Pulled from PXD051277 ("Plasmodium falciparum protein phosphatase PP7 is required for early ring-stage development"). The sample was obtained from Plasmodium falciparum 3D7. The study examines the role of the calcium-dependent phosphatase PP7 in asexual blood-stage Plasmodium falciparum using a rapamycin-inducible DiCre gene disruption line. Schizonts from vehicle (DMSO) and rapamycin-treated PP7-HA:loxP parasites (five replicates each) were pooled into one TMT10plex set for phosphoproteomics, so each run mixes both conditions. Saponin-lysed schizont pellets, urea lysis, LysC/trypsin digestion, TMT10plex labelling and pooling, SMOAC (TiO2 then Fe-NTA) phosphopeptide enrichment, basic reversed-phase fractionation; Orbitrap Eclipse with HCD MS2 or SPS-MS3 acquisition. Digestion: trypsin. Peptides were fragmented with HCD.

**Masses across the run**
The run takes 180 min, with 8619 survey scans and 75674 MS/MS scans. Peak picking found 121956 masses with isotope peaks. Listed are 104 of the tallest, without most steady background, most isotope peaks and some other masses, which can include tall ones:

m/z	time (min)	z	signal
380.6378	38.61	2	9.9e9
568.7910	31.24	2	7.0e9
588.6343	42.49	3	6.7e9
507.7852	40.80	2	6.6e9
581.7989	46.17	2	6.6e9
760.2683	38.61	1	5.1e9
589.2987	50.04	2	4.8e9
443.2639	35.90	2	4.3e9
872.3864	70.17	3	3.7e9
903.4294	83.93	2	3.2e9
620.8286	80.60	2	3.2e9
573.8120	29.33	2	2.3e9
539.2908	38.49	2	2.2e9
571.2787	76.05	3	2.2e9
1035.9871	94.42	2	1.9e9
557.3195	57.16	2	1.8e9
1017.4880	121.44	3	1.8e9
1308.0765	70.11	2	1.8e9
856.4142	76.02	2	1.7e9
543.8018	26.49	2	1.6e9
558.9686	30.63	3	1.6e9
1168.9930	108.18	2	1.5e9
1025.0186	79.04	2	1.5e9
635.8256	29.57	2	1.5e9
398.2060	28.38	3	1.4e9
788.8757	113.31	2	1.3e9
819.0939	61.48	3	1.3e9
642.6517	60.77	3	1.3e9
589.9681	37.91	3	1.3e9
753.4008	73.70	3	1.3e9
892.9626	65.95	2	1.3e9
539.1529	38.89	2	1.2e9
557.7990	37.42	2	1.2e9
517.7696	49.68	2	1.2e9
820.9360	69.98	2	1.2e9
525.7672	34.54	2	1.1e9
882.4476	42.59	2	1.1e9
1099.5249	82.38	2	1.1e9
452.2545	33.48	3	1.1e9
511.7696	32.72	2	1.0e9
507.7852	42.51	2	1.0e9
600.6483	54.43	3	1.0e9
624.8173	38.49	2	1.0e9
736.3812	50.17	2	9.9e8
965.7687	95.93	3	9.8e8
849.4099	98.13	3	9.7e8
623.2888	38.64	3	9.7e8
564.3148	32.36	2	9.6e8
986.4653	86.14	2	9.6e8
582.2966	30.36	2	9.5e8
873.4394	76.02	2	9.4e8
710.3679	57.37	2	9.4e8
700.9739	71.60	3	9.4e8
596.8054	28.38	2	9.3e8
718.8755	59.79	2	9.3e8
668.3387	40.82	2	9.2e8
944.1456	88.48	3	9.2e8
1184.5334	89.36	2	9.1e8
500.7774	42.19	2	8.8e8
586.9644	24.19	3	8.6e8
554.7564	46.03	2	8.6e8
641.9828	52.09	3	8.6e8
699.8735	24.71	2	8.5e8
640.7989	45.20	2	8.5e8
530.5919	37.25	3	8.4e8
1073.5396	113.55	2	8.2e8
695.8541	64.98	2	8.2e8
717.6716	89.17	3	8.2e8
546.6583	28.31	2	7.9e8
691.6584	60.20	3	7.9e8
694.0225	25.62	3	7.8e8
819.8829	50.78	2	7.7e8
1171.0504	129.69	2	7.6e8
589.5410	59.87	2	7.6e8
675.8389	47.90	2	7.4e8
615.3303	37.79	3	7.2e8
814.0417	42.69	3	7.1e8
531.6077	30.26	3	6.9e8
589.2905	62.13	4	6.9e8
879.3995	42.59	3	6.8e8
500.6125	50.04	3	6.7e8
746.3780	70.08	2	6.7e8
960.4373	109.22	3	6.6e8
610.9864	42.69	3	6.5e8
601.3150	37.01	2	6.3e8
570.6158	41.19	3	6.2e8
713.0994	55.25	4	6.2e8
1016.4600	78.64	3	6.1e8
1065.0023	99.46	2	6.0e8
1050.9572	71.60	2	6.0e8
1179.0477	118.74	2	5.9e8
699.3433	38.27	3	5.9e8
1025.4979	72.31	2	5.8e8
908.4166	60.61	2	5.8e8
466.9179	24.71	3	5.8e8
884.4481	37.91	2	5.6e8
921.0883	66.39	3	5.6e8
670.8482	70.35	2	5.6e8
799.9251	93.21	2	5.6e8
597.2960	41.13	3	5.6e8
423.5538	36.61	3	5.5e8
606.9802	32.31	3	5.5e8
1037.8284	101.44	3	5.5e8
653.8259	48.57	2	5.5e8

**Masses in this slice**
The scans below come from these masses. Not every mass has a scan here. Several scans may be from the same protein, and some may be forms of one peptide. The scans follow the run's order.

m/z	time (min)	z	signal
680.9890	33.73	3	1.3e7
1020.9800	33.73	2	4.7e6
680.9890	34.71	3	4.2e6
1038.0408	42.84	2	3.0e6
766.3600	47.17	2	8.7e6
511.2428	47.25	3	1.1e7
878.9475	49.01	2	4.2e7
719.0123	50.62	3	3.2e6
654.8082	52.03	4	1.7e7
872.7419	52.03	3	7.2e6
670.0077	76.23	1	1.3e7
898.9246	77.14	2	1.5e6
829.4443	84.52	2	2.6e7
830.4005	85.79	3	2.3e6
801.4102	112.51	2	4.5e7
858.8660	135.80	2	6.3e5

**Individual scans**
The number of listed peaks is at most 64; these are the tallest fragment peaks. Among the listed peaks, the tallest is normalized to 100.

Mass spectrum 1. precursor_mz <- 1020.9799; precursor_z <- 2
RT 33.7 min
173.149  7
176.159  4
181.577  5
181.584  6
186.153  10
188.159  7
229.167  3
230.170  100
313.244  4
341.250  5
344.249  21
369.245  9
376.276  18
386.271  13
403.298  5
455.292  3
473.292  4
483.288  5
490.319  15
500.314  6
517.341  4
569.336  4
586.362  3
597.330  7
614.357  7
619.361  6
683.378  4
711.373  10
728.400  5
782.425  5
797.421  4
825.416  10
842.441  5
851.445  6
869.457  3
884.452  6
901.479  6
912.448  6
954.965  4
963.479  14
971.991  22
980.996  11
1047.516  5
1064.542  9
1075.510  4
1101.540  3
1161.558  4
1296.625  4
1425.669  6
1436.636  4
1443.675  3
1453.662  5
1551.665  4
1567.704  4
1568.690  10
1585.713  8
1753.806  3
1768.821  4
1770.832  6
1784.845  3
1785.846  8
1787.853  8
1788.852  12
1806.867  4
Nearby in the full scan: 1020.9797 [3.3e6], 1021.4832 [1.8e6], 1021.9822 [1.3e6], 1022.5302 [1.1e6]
Labelled peaks: 376.28 -> y1 +K(tmt), 490.32 -> y2 +N, 619.36 -> y3 +E, 782.43 -> y4 +Y, 386.27 -> b1 +(tmt)-R, 500.31 -> b2 +N, 614.36 -> b3 +N, 728.40 -> b4 +N, 842.44 -> b5 +N, 473.29 -> y2-17, 851.45 -> y5-98, 1101.54 -> y7-98, 1443.68 -> y10-98, 483.29 -> b2-17, 597.33 -> b3-17, 711.37 -> b4-17, 825.42 -> b5-17, 912.45 -> b6-17, 1075.51 -> b7-17, 1161.56 -> b8-98, 1453.66 -> b10-98, 1567.70 -> b11-98, 586.36 -> a3, 971.99 -> prec-98(2+), 230.17 -> tag ion
Suggested sequence: (tmt)-RNNNNSYS(ph)YENK(tmt), probability 95%

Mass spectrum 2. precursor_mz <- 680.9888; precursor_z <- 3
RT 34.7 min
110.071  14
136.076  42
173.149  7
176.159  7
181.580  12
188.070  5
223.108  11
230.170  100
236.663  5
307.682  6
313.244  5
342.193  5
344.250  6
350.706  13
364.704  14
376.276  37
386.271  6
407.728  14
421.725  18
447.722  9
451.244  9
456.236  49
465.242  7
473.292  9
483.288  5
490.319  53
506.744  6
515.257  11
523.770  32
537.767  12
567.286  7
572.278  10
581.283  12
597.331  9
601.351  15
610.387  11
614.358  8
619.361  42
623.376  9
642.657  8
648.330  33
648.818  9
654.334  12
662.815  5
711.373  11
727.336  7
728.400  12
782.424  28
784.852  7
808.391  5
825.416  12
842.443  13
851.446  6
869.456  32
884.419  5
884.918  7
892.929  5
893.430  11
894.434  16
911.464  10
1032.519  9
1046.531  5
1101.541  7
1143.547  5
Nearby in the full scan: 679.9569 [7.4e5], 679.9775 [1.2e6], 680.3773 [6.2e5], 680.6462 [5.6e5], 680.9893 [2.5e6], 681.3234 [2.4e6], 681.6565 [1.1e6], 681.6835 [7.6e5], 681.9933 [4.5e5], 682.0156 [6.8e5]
The same neutral mass as scan 1, at another charge. A modification may sit on another residue here, which would move the fragments between the two sites. Shared peaks include scan 1's b1, b3, b4, b5, y1, y2, y3 and y4.
Labelled peaks: 376.28 -> y1 +K(tmt), 490.32 -> y2 +N, 619.36 -> y3 +E, 782.42 -> y4 +Y, 869.46 -> y5 +S, 1032.52 -> y6 +Y, 386.27 -> b1 +(tmt)-R, 614.36 -> b3 +NN, 307.68 -> b3(2+), 728.40 -> b4 +N, 364.70 -> b4(2+), 842.44 -> b5 +N, 421.73 -> b5(2+), 473.29 -> y2-17, 601.35 -> y3-18, 851.45 -> y5-18, 1101.54 -> y7-98, 483.29 -> b2-17, 597.33 -> b3-17, 711.37 -> b4-17, 825.42 -> b5-17, 911.46 -> b6-98, 456.24 -> b6-98(2+), 537.77 -> b7-98(2+), 581.28 -> b8-98(2+), 662.82 -> b9-98(2+), 727.34 -> b10-98(2+), 648.33 -> prec-98(3+), 136.08 -> immonium Y, 230.17 -> tag ion
Suggested sequence: (tmt)-RNNNNS(ph)YSYENK(tmt), probability 99%

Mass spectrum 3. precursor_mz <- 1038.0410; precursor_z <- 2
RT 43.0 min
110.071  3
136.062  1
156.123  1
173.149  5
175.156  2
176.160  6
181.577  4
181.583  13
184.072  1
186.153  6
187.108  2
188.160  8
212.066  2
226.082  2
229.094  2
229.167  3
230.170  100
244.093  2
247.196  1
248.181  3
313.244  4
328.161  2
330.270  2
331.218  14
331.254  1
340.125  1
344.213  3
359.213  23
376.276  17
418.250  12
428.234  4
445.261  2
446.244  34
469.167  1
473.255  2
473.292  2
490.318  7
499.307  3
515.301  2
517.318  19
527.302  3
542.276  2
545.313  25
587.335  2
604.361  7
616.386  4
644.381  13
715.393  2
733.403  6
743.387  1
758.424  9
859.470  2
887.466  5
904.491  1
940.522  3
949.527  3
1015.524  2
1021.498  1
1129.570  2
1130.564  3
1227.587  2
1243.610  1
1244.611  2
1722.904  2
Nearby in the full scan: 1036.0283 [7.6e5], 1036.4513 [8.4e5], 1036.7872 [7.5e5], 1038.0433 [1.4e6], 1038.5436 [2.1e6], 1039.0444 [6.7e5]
Labelled peaks: 376.28 -> y1 +K(tmt), 490.32 -> y2 +N, 604.36 -> y3 +N, 733.40 -> y4 +E, 359.21 -> b1 +(tmt)-E, 446.24 -> b2 +S, 545.31 -> b3 +V, 644.38 -> b4 +V, 758.42 -> b5 +N, 887.47 -> b6 +E, 1015.52 -> b7 +Q, 1129.57 -> b8 +N, 1243.61 -> b9 +N, 473.29 -> y2-17, 587.34 -> y3-17, 715.39 -> y4-18, 428.23 -> b2-18, 527.30 -> b3-18, 331.22 -> a1, 418.25 -> a2, 517.32 -> a3, 616.39 -> a4, 859.47 -> a6, 187.11 -> internal SV, 226.08 -> internal NE-18, 229.09 -> internal NN, 244.09 -> internal NE, 328.16 -> internal NNV, 230.17 -> tag ion
Suggested sequence: (tmt)-ESVVNEQNNVENNK(tmt), probability 99%

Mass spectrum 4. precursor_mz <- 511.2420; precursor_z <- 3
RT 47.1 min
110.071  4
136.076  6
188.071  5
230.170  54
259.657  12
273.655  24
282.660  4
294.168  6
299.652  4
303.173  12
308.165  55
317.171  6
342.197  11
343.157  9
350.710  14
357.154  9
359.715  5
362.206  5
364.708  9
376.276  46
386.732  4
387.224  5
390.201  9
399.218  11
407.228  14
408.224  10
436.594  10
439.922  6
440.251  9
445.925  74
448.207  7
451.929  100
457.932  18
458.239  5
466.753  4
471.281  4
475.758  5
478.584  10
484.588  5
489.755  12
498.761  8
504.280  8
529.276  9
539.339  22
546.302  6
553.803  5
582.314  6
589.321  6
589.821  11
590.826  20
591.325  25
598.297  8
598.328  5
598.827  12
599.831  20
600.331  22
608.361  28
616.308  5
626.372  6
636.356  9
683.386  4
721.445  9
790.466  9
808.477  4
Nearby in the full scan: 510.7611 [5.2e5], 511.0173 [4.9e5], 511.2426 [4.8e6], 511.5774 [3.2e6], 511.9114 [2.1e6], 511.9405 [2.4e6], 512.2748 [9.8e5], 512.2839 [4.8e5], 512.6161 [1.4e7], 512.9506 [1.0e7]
Labelled peaks: 376.28 -> y1 +K(tmt), 539.34 -> y2 +Y, 390.20 -> b1 +(tmt)-C(cam), 546.30 -> b2 +R, 273.66 -> b2(2+), 357.15 -> b3(2+) +S(ph), 608.36 -> y3-98, 721.45 -> y4-98, 529.28 -> b2-17, 308.17 -> b3-98(2+), 364.71 -> b4-98(2+), 448.21 -> b5-98(2+), 362.21 -> a1, 478.58 -> prec-98(3+), 136.08 -> immonium Y, 230.17 -> tag ion
Suggested sequence: (tmt)-C(cam)RS(ph)LS(ph)YK(tmt), probability 98%

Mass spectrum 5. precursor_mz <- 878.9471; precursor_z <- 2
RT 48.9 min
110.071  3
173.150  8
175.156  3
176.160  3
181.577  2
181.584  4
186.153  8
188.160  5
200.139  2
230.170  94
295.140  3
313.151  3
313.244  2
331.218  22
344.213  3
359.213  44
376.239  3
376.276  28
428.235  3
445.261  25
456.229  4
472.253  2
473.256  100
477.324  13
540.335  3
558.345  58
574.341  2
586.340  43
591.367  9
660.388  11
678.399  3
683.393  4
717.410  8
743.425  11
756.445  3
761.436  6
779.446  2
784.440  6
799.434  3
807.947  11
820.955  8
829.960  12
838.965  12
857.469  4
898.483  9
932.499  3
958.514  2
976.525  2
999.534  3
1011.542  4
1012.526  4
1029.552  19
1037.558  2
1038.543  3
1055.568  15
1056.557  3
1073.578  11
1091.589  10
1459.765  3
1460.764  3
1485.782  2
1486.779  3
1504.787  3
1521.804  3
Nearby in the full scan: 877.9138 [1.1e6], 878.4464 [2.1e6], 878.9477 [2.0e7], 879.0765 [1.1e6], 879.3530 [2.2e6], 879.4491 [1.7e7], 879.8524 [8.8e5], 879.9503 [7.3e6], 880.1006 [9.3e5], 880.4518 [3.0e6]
Labelled peaks: 376.28 -> y1 +K(tmt), 477.32 -> y2 +T, 591.37 -> y3 +N, 359.21 -> b1 +(tmt)-E, 473.26 -> b2 +N, 586.34 -> b3 +L, 683.39 -> b4 +P, 784.44 -> b5 +T, 898.48 -> b6 +N, 999.53 -> b7 +T, 574.34 -> y3-17, 660.39 -> y4-98, 761.44 -> y5-98, 976.53 -> y7-98, 1073.58 -> y8-98, 456.23 -> b2-17, 331.22 -> a1, 445.26 -> a2, 558.35 -> a3, 756.45 -> a5, 829.96 -> prec-98(2+), 295.14 -> internal PTN-18, 313.15 -> internal PTN, 230.17 -> tag ion
Suggested sequence: (tmt)-ENLPTNTS(ph)NTK(tmt), probability 80% / (tmt)-ENLPTNT(ph)SNTK(tmt), probability 20%

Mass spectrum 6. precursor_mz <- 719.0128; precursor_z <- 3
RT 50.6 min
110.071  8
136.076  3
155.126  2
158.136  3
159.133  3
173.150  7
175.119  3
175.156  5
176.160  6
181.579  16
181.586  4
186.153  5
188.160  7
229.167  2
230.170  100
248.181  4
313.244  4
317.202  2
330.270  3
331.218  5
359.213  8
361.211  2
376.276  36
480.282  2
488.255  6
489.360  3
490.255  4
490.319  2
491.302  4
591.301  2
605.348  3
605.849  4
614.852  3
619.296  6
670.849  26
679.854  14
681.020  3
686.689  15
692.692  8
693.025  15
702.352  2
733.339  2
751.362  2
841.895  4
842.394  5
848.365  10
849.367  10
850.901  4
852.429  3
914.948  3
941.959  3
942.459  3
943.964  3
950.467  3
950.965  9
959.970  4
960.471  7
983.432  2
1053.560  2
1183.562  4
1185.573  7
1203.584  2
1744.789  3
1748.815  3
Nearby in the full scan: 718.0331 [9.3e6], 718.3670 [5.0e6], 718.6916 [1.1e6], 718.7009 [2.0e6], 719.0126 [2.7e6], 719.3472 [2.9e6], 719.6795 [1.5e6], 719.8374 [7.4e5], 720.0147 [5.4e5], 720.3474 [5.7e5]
Labelled peaks: 376.28 -> y1 +K(tmt), 491.30 -> y2 +D, 359.21 -> b1 +(tmt)-E, 488.26 -> b2 +E, 619.30 -> b3 +M, 733.34 -> b4 +N, 848.37 -> b5 +D, 852.43 -> y5-98, 605.35 -> y6-98(2+), 702.35 -> b8-98(2+), 331.22 -> a1, 591.30 -> a3, 136.08 -> immonium Y, 230.17 -> tag ion, 605.85 -> y6-98(2+) M+1, 849.37 -> b5 M+1
Suggested sequence: (tmt)-EEMNDK(tmt)ES(ph)YDK(tmt), probability 99%

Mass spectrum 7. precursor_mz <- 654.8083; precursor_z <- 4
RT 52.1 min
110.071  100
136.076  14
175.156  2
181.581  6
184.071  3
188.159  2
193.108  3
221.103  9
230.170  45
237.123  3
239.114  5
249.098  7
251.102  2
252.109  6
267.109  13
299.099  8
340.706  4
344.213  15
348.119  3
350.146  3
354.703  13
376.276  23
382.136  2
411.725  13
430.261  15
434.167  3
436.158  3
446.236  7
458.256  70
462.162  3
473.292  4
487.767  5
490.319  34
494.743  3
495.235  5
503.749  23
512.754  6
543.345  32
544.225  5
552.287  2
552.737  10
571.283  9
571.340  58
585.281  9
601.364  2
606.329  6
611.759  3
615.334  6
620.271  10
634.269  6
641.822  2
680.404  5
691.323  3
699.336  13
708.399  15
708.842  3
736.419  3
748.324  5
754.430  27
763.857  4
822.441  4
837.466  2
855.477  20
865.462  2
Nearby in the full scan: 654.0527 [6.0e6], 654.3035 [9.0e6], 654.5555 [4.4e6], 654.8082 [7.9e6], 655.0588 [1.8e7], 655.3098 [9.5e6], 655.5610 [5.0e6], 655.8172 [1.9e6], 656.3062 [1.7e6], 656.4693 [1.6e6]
Labelled peaks: 376.28 -> y1 +K(tmt), 490.32 -> y2 +N, 754.43 -> y4 +TY, 855.48 -> y5 +T, 344.21 -> b1 +(tmt)-N, 458.26 -> b2 +N, 571.34 -> b3 +I, 708.40 -> b4 +H, 354.70 -> b4(2+), 822.44 -> b5 +N, 411.73 -> b5(2+), 552.74 -> b7(2+) +S(ph)D, 634.27 -> b8(2+) +Y, 748.32 -> b10(2+) +LD, 473.29 -> y2-17, 736.42 -> y4-18, 837.47 -> y5-18, 487.77 -> y6-18(2+), 552.29 -> y7-18(2+), 446.24 -> b6-98(2+), 503.75 -> b7-98(2+), 544.23 -> b7-17(2+), 585.28 -> b8-98(2+), 641.82 -> b9-98(2+), 699.34 -> b10-98(2+), 763.86 -> b11-98(2+), 430.26 -> a2, 543.35 -> a3, 680.40 -> a4, 221.10 -> internal HT-18, 239.11 -> internal HT, 249.10 -> internal EH-18, 252.11 -> internal HN, 267.11 -> internal EH, 382.14 -> internal DEH, 110.07 -> immonium H, 136.08 -> immonium Y, 230.17 -> tag ion
Suggested sequence: (tmt)-NNIHNS(ph)DYLDEHTTYNK(tmt), probability 99%

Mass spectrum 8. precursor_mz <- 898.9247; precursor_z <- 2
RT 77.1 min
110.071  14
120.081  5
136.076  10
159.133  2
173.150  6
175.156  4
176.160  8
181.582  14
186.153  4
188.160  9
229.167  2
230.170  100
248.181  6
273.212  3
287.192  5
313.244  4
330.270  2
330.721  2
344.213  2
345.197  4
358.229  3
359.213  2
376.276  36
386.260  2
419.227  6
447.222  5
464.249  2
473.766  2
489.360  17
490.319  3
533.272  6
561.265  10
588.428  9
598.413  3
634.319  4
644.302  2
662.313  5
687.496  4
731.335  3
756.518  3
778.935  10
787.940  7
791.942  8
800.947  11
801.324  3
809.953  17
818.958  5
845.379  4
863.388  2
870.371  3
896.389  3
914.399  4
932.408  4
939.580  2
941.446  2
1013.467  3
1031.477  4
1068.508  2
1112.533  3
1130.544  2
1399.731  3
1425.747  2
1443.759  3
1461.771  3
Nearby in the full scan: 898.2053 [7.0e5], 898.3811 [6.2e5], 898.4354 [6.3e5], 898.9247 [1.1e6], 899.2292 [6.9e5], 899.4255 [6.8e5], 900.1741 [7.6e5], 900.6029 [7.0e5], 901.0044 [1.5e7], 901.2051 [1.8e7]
Labelled peaks: 376.28 -> y1 +K(tmt), 489.36 -> y2 +L, 588.43 -> y3 +V, 687.50 -> y4 +V, 287.19 -> b1 +(tmt)-G, 447.22 -> b2 +C(cam), 561.27 -> b3 +N, 662.31 -> b4 +T, 756.52 -> y5-98, 644.30 -> b4-18, 731.34 -> b5-98, 845.38 -> b6-98, 419.23 -> a2, 533.27 -> a3, 634.32 -> a4, 230.17 -> tag ion
Suggested sequence: (tmt)-GC(cam)NTS(ph)NS(ph)VVLK(tmt), probability 95%

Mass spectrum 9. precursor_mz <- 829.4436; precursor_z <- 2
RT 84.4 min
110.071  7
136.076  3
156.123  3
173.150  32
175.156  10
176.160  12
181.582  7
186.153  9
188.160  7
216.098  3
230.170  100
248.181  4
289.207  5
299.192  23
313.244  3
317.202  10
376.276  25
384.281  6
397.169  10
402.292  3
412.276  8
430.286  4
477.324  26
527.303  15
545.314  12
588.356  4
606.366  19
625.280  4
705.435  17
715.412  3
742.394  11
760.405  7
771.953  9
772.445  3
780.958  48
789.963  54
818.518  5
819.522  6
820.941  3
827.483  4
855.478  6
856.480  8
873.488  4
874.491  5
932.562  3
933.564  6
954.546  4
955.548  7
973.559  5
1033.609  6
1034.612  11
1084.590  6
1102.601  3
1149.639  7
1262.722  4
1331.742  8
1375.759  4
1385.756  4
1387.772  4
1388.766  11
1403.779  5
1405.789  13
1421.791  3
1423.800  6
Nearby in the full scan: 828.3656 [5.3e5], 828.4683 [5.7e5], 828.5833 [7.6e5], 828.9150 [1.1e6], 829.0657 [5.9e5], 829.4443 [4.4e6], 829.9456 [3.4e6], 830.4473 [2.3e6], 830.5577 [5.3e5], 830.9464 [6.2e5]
Labelled peaks: 376.28 -> y1 +K(tmt), 477.32 -> y2 +T, 606.37 -> y3 +E, 705.44 -> y4 +V, 818.52 -> y5 +I, 932.56 -> y6 +N, 1033.61 -> y7 +T, 397.17 -> b1 +(tmt)-S(ph), 625.28 -> b3 +ID, 588.36 -> y3-18, 412.28 -> b2-98, 527.30 -> b3-98, 742.39 -> b5-98, 855.48 -> b6-98, 954.55 -> b7-98, 230.17 -> tag ion
Suggested sequence: (tmt)-S(ph)IDTNIVETK(tmt), probability 99%

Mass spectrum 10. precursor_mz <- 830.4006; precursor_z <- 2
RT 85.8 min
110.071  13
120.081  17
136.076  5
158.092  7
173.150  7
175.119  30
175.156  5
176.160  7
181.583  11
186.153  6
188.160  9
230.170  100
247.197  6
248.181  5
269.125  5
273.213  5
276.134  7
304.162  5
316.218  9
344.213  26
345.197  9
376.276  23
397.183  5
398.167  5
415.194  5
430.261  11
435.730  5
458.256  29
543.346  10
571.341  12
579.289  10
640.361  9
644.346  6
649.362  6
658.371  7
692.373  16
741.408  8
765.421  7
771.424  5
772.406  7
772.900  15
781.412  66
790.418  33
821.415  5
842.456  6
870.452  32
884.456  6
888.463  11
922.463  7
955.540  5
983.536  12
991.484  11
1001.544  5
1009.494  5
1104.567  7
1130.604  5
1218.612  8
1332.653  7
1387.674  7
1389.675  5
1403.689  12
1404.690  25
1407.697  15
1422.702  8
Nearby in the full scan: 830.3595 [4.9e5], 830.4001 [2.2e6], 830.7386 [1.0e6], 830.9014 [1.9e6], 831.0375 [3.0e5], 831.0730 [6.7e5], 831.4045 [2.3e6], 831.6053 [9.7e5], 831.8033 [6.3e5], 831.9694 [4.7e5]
Labelled peaks: 175.12 -> y1 +R, 304.16 -> y2 +E, 579.29 -> y4 +FQ, 692.37 -> y5 +I, 821.42 -> y6 +E, 922.46 -> y7 +T, 344.21 -> b1 +(tmt)-N, 458.26 -> b2 +N, 571.34 -> b3 +I, 158.09 -> y1-17, 415.19 -> y3-17, 991.48 -> y8-98, 1104.57 -> y9-98, 1218.61 -> y10-98, 640.36 -> b4-98, 741.41 -> b5-98, 870.45 -> b6-98, 983.54 -> b7-98, 1130.60 -> b8-98, 316.22 -> a1, 430.26 -> a2, 543.35 -> a3, 781.41 -> prec-98(2+), 276.13 -> internal FQ, 120.08 -> immonium F, 230.17 -> tag ion
Suggested sequence: (tmt)-NNIS(ph)TEIFQER, probability 70% / (tmt)-NNIST(ph)EIFQER, probability 25%

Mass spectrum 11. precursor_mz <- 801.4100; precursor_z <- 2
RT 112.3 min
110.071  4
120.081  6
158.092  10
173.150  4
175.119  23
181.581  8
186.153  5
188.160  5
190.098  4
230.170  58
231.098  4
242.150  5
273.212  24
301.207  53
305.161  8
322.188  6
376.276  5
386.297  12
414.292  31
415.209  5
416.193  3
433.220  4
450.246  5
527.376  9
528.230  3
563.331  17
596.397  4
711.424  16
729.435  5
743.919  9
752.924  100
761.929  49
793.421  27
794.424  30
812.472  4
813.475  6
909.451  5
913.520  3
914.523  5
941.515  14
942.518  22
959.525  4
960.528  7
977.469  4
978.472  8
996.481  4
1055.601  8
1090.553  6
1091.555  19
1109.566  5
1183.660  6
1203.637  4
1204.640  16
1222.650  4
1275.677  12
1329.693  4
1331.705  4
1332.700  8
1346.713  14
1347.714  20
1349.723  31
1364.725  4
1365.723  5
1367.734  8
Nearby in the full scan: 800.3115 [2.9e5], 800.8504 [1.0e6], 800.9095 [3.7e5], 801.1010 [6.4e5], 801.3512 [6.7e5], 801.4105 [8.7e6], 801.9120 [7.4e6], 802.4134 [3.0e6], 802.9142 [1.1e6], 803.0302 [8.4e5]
Labelled peaks: 175.12 -> y1 +R, 322.19 -> y2 +F, 450.25 -> y3 +Q, 563.33 -> y4 +I, 793.42 -> y6 +TE, 301.21 -> b1 +(tmt)-A, 414.29 -> b2 +I, 527.38 -> b3 +L, 158.09 -> y1-17, 305.16 -> y2-17, 433.22 -> y3-17, 977.47 -> y8-98, 1090.55 -> y9-98, 1203.64 -> y10-98, 596.40 -> b4-98, 711.42 -> b5-98, 812.47 -> b6-98, 941.52 -> b7-98, 273.21 -> a1, 386.30 -> a2, 120.08 -> immonium F, 230.17 -> tag ion
Suggested sequence: (tmt)-AILS(ph)DTEIQFR, probability 95%

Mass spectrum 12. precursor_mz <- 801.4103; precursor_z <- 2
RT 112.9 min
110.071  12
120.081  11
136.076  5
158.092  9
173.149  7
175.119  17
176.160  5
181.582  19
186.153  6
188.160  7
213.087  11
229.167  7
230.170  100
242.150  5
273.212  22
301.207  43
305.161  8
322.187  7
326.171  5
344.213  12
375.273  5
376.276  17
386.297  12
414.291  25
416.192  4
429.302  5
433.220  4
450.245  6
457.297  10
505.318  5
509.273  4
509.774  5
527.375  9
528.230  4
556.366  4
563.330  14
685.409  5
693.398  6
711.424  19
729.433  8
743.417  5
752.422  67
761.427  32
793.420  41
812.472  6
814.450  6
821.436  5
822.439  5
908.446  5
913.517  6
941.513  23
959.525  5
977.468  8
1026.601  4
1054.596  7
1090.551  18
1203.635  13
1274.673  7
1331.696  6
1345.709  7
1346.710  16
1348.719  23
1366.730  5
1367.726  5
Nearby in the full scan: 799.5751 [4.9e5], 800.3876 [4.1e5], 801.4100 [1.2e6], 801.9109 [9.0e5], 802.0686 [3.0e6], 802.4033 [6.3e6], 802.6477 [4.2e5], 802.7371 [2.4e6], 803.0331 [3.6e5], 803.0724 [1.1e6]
Same precursor as scan 11. Recurring here: scan 11's b1, b2, b3, y1, y2, y3, y4 and y6.
Labelled peaks: 175.12 -> y1 +R, 322.19 -> y2 +F, 450.25 -> y3 +Q, 563.33 -> y4 +I, 793.42 -> y6 +TE, 908.45 -> y7 +D, 301.21 -> b1 +(tmt)-A, 414.29 -> b2 +I, 527.38 -> b3 +L, 158.09 -> y1-17, 305.16 -> y2-17, 433.22 -> y3-17, 977.47 -> y8-98, 1090.55 -> y9-98, 1203.64 -> y10-98, 711.42 -> b5-98, 812.47 -> b6-98, 941.51 -> b7-98, 1054.60 -> b8-98, 273.21 -> a1, 386.30 -> a2, 752.42 -> prec-98(2+), 242.15 -> internal IQ, 120.08 -> immonium F, 230.17 -> tag ion
Suggested sequence: (tmt)-AILS(ph)DTEIQFR, probability 98%

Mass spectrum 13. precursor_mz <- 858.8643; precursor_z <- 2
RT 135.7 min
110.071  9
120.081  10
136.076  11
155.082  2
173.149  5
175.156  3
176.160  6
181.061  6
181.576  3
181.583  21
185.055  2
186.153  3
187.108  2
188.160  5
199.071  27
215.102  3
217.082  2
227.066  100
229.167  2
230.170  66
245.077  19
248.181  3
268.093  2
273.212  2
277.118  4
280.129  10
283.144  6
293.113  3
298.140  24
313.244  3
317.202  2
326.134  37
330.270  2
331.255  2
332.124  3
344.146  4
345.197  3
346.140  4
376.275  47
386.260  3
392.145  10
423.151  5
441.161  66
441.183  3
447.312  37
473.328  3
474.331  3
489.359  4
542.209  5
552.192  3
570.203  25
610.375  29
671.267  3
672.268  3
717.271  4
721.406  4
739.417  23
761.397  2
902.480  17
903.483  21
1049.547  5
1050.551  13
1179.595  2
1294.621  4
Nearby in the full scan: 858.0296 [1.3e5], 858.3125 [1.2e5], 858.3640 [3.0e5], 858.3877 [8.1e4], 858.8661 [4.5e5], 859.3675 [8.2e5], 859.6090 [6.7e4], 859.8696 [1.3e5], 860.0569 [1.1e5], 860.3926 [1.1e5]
Labelled peaks: 376.28 -> y1 +K(tmt), 447.31 -> y2 +A, 610.38 -> y3 +Y, 739.42 -> y4 +E, 902.48 -> y5 +Y, 1049.55 -> y6 +F, 721.41 -> y4-18, 227.07 -> b2-98, 326.13 -> b3-98, 441.16 -> b4-98, 570.20 -> b5-98, 717.27 -> b6-98, 187.11 -> internal DV-28, 215.10 -> internal DV, 217.08 -> internal DE-28, 245.08 -> internal DE, 277.12 -> internal EF, 293.11 -> internal YE, 344.15 -> internal VDE, 392.15 -> internal DEF, 120.08 -> immonium F, 136.08 -> immonium Y, 230.17 -> tag ion
Suggested sequence: (ac)-S(ph)DVDEFYEYAK(tmt), probability 99%

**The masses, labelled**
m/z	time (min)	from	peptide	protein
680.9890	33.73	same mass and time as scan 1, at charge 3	(tmt)-RNNNNSYS(ph)YENK(tmt)	Uncharacterized protein (Q8III9)
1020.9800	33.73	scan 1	(tmt)-RNNNNSYS(ph)YENK(tmt)	Uncharacterized protein (Q8III9)
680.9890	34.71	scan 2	(tmt)-RNNNNS(ph)YSYENK(tmt)	Uncharacterized protein (Q8III9)
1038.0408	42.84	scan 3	(tmt)-ESVVNEQNNVENNK(tmt)	Uncharacterized protein (Q8III9)
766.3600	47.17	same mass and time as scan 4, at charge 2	(tmt)-C(cam)RS(ph)LS(ph)YK(tmt)	Uncharacterized protein (Q8III9)
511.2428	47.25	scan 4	(tmt)-C(cam)RS(ph)LS(ph)YK(tmt)	Uncharacterized protein (Q8III9)
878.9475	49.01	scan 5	(tmt)-ENLPTNTS(ph)NTK(tmt) (site uncertain)	Uncharacterized protein (Q8III9)
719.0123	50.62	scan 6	(tmt)-EEMNDK(tmt)ES(ph)YDK(tmt)	Debranching enzyme-associated ribonuclease, putative (Q8I5K9)
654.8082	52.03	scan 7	(tmt)-NNIHNS(ph)DYLDEHTTYNK(tmt)	Uncharacterized protein (Q8III9)
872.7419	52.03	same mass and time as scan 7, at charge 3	(tmt)-NNIHNS(ph)DYLDEHTTYNK(tmt)	Uncharacterized protein (Q8III9)
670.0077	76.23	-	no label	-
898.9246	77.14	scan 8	(tmt)-GC(cam)NTS(ph)NS(ph)VVLK(tmt)	Uncharacterized protein (Q8III9)
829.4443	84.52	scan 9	(tmt)-S(ph)IDTNIVETK(tmt)	Uncharacterized protein (Q8III9)
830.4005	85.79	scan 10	(tmt)-NNIS(ph)TEIFQER (site uncertain)	Uncharacterized protein (Q8III9)
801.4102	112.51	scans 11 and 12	(tmt)-AILS(ph)DTEIQFR	Uncharacterized protein (Q8III9)
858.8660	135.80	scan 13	(ac)-S(ph)DVDEFYEYAK(tmt)	Debranching enzyme-associated ribonuclease, putative (Q8I5K9)

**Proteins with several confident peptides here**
- Scans 1, 2, 3, 4, 5, 7, 8, 9, 10, 11 and 12: 9 peptides of Uncharacterized protein (PF3D7_1117900, Q8III9). These scans cover residues 209-222, 591-601, 952-968, 982-993, 1043-1049, 1205-1215, 1351-1361, 1371-1381 and 1414-1423 of its 1471 residues.
- Scans 6 and 13: 2 peptides of Debranching enzyme-associated ribonuclease, putative (PF3D7_1220400, Q8I5K9). These scans cover residues 2-12 and 53-63 of its 519 residues.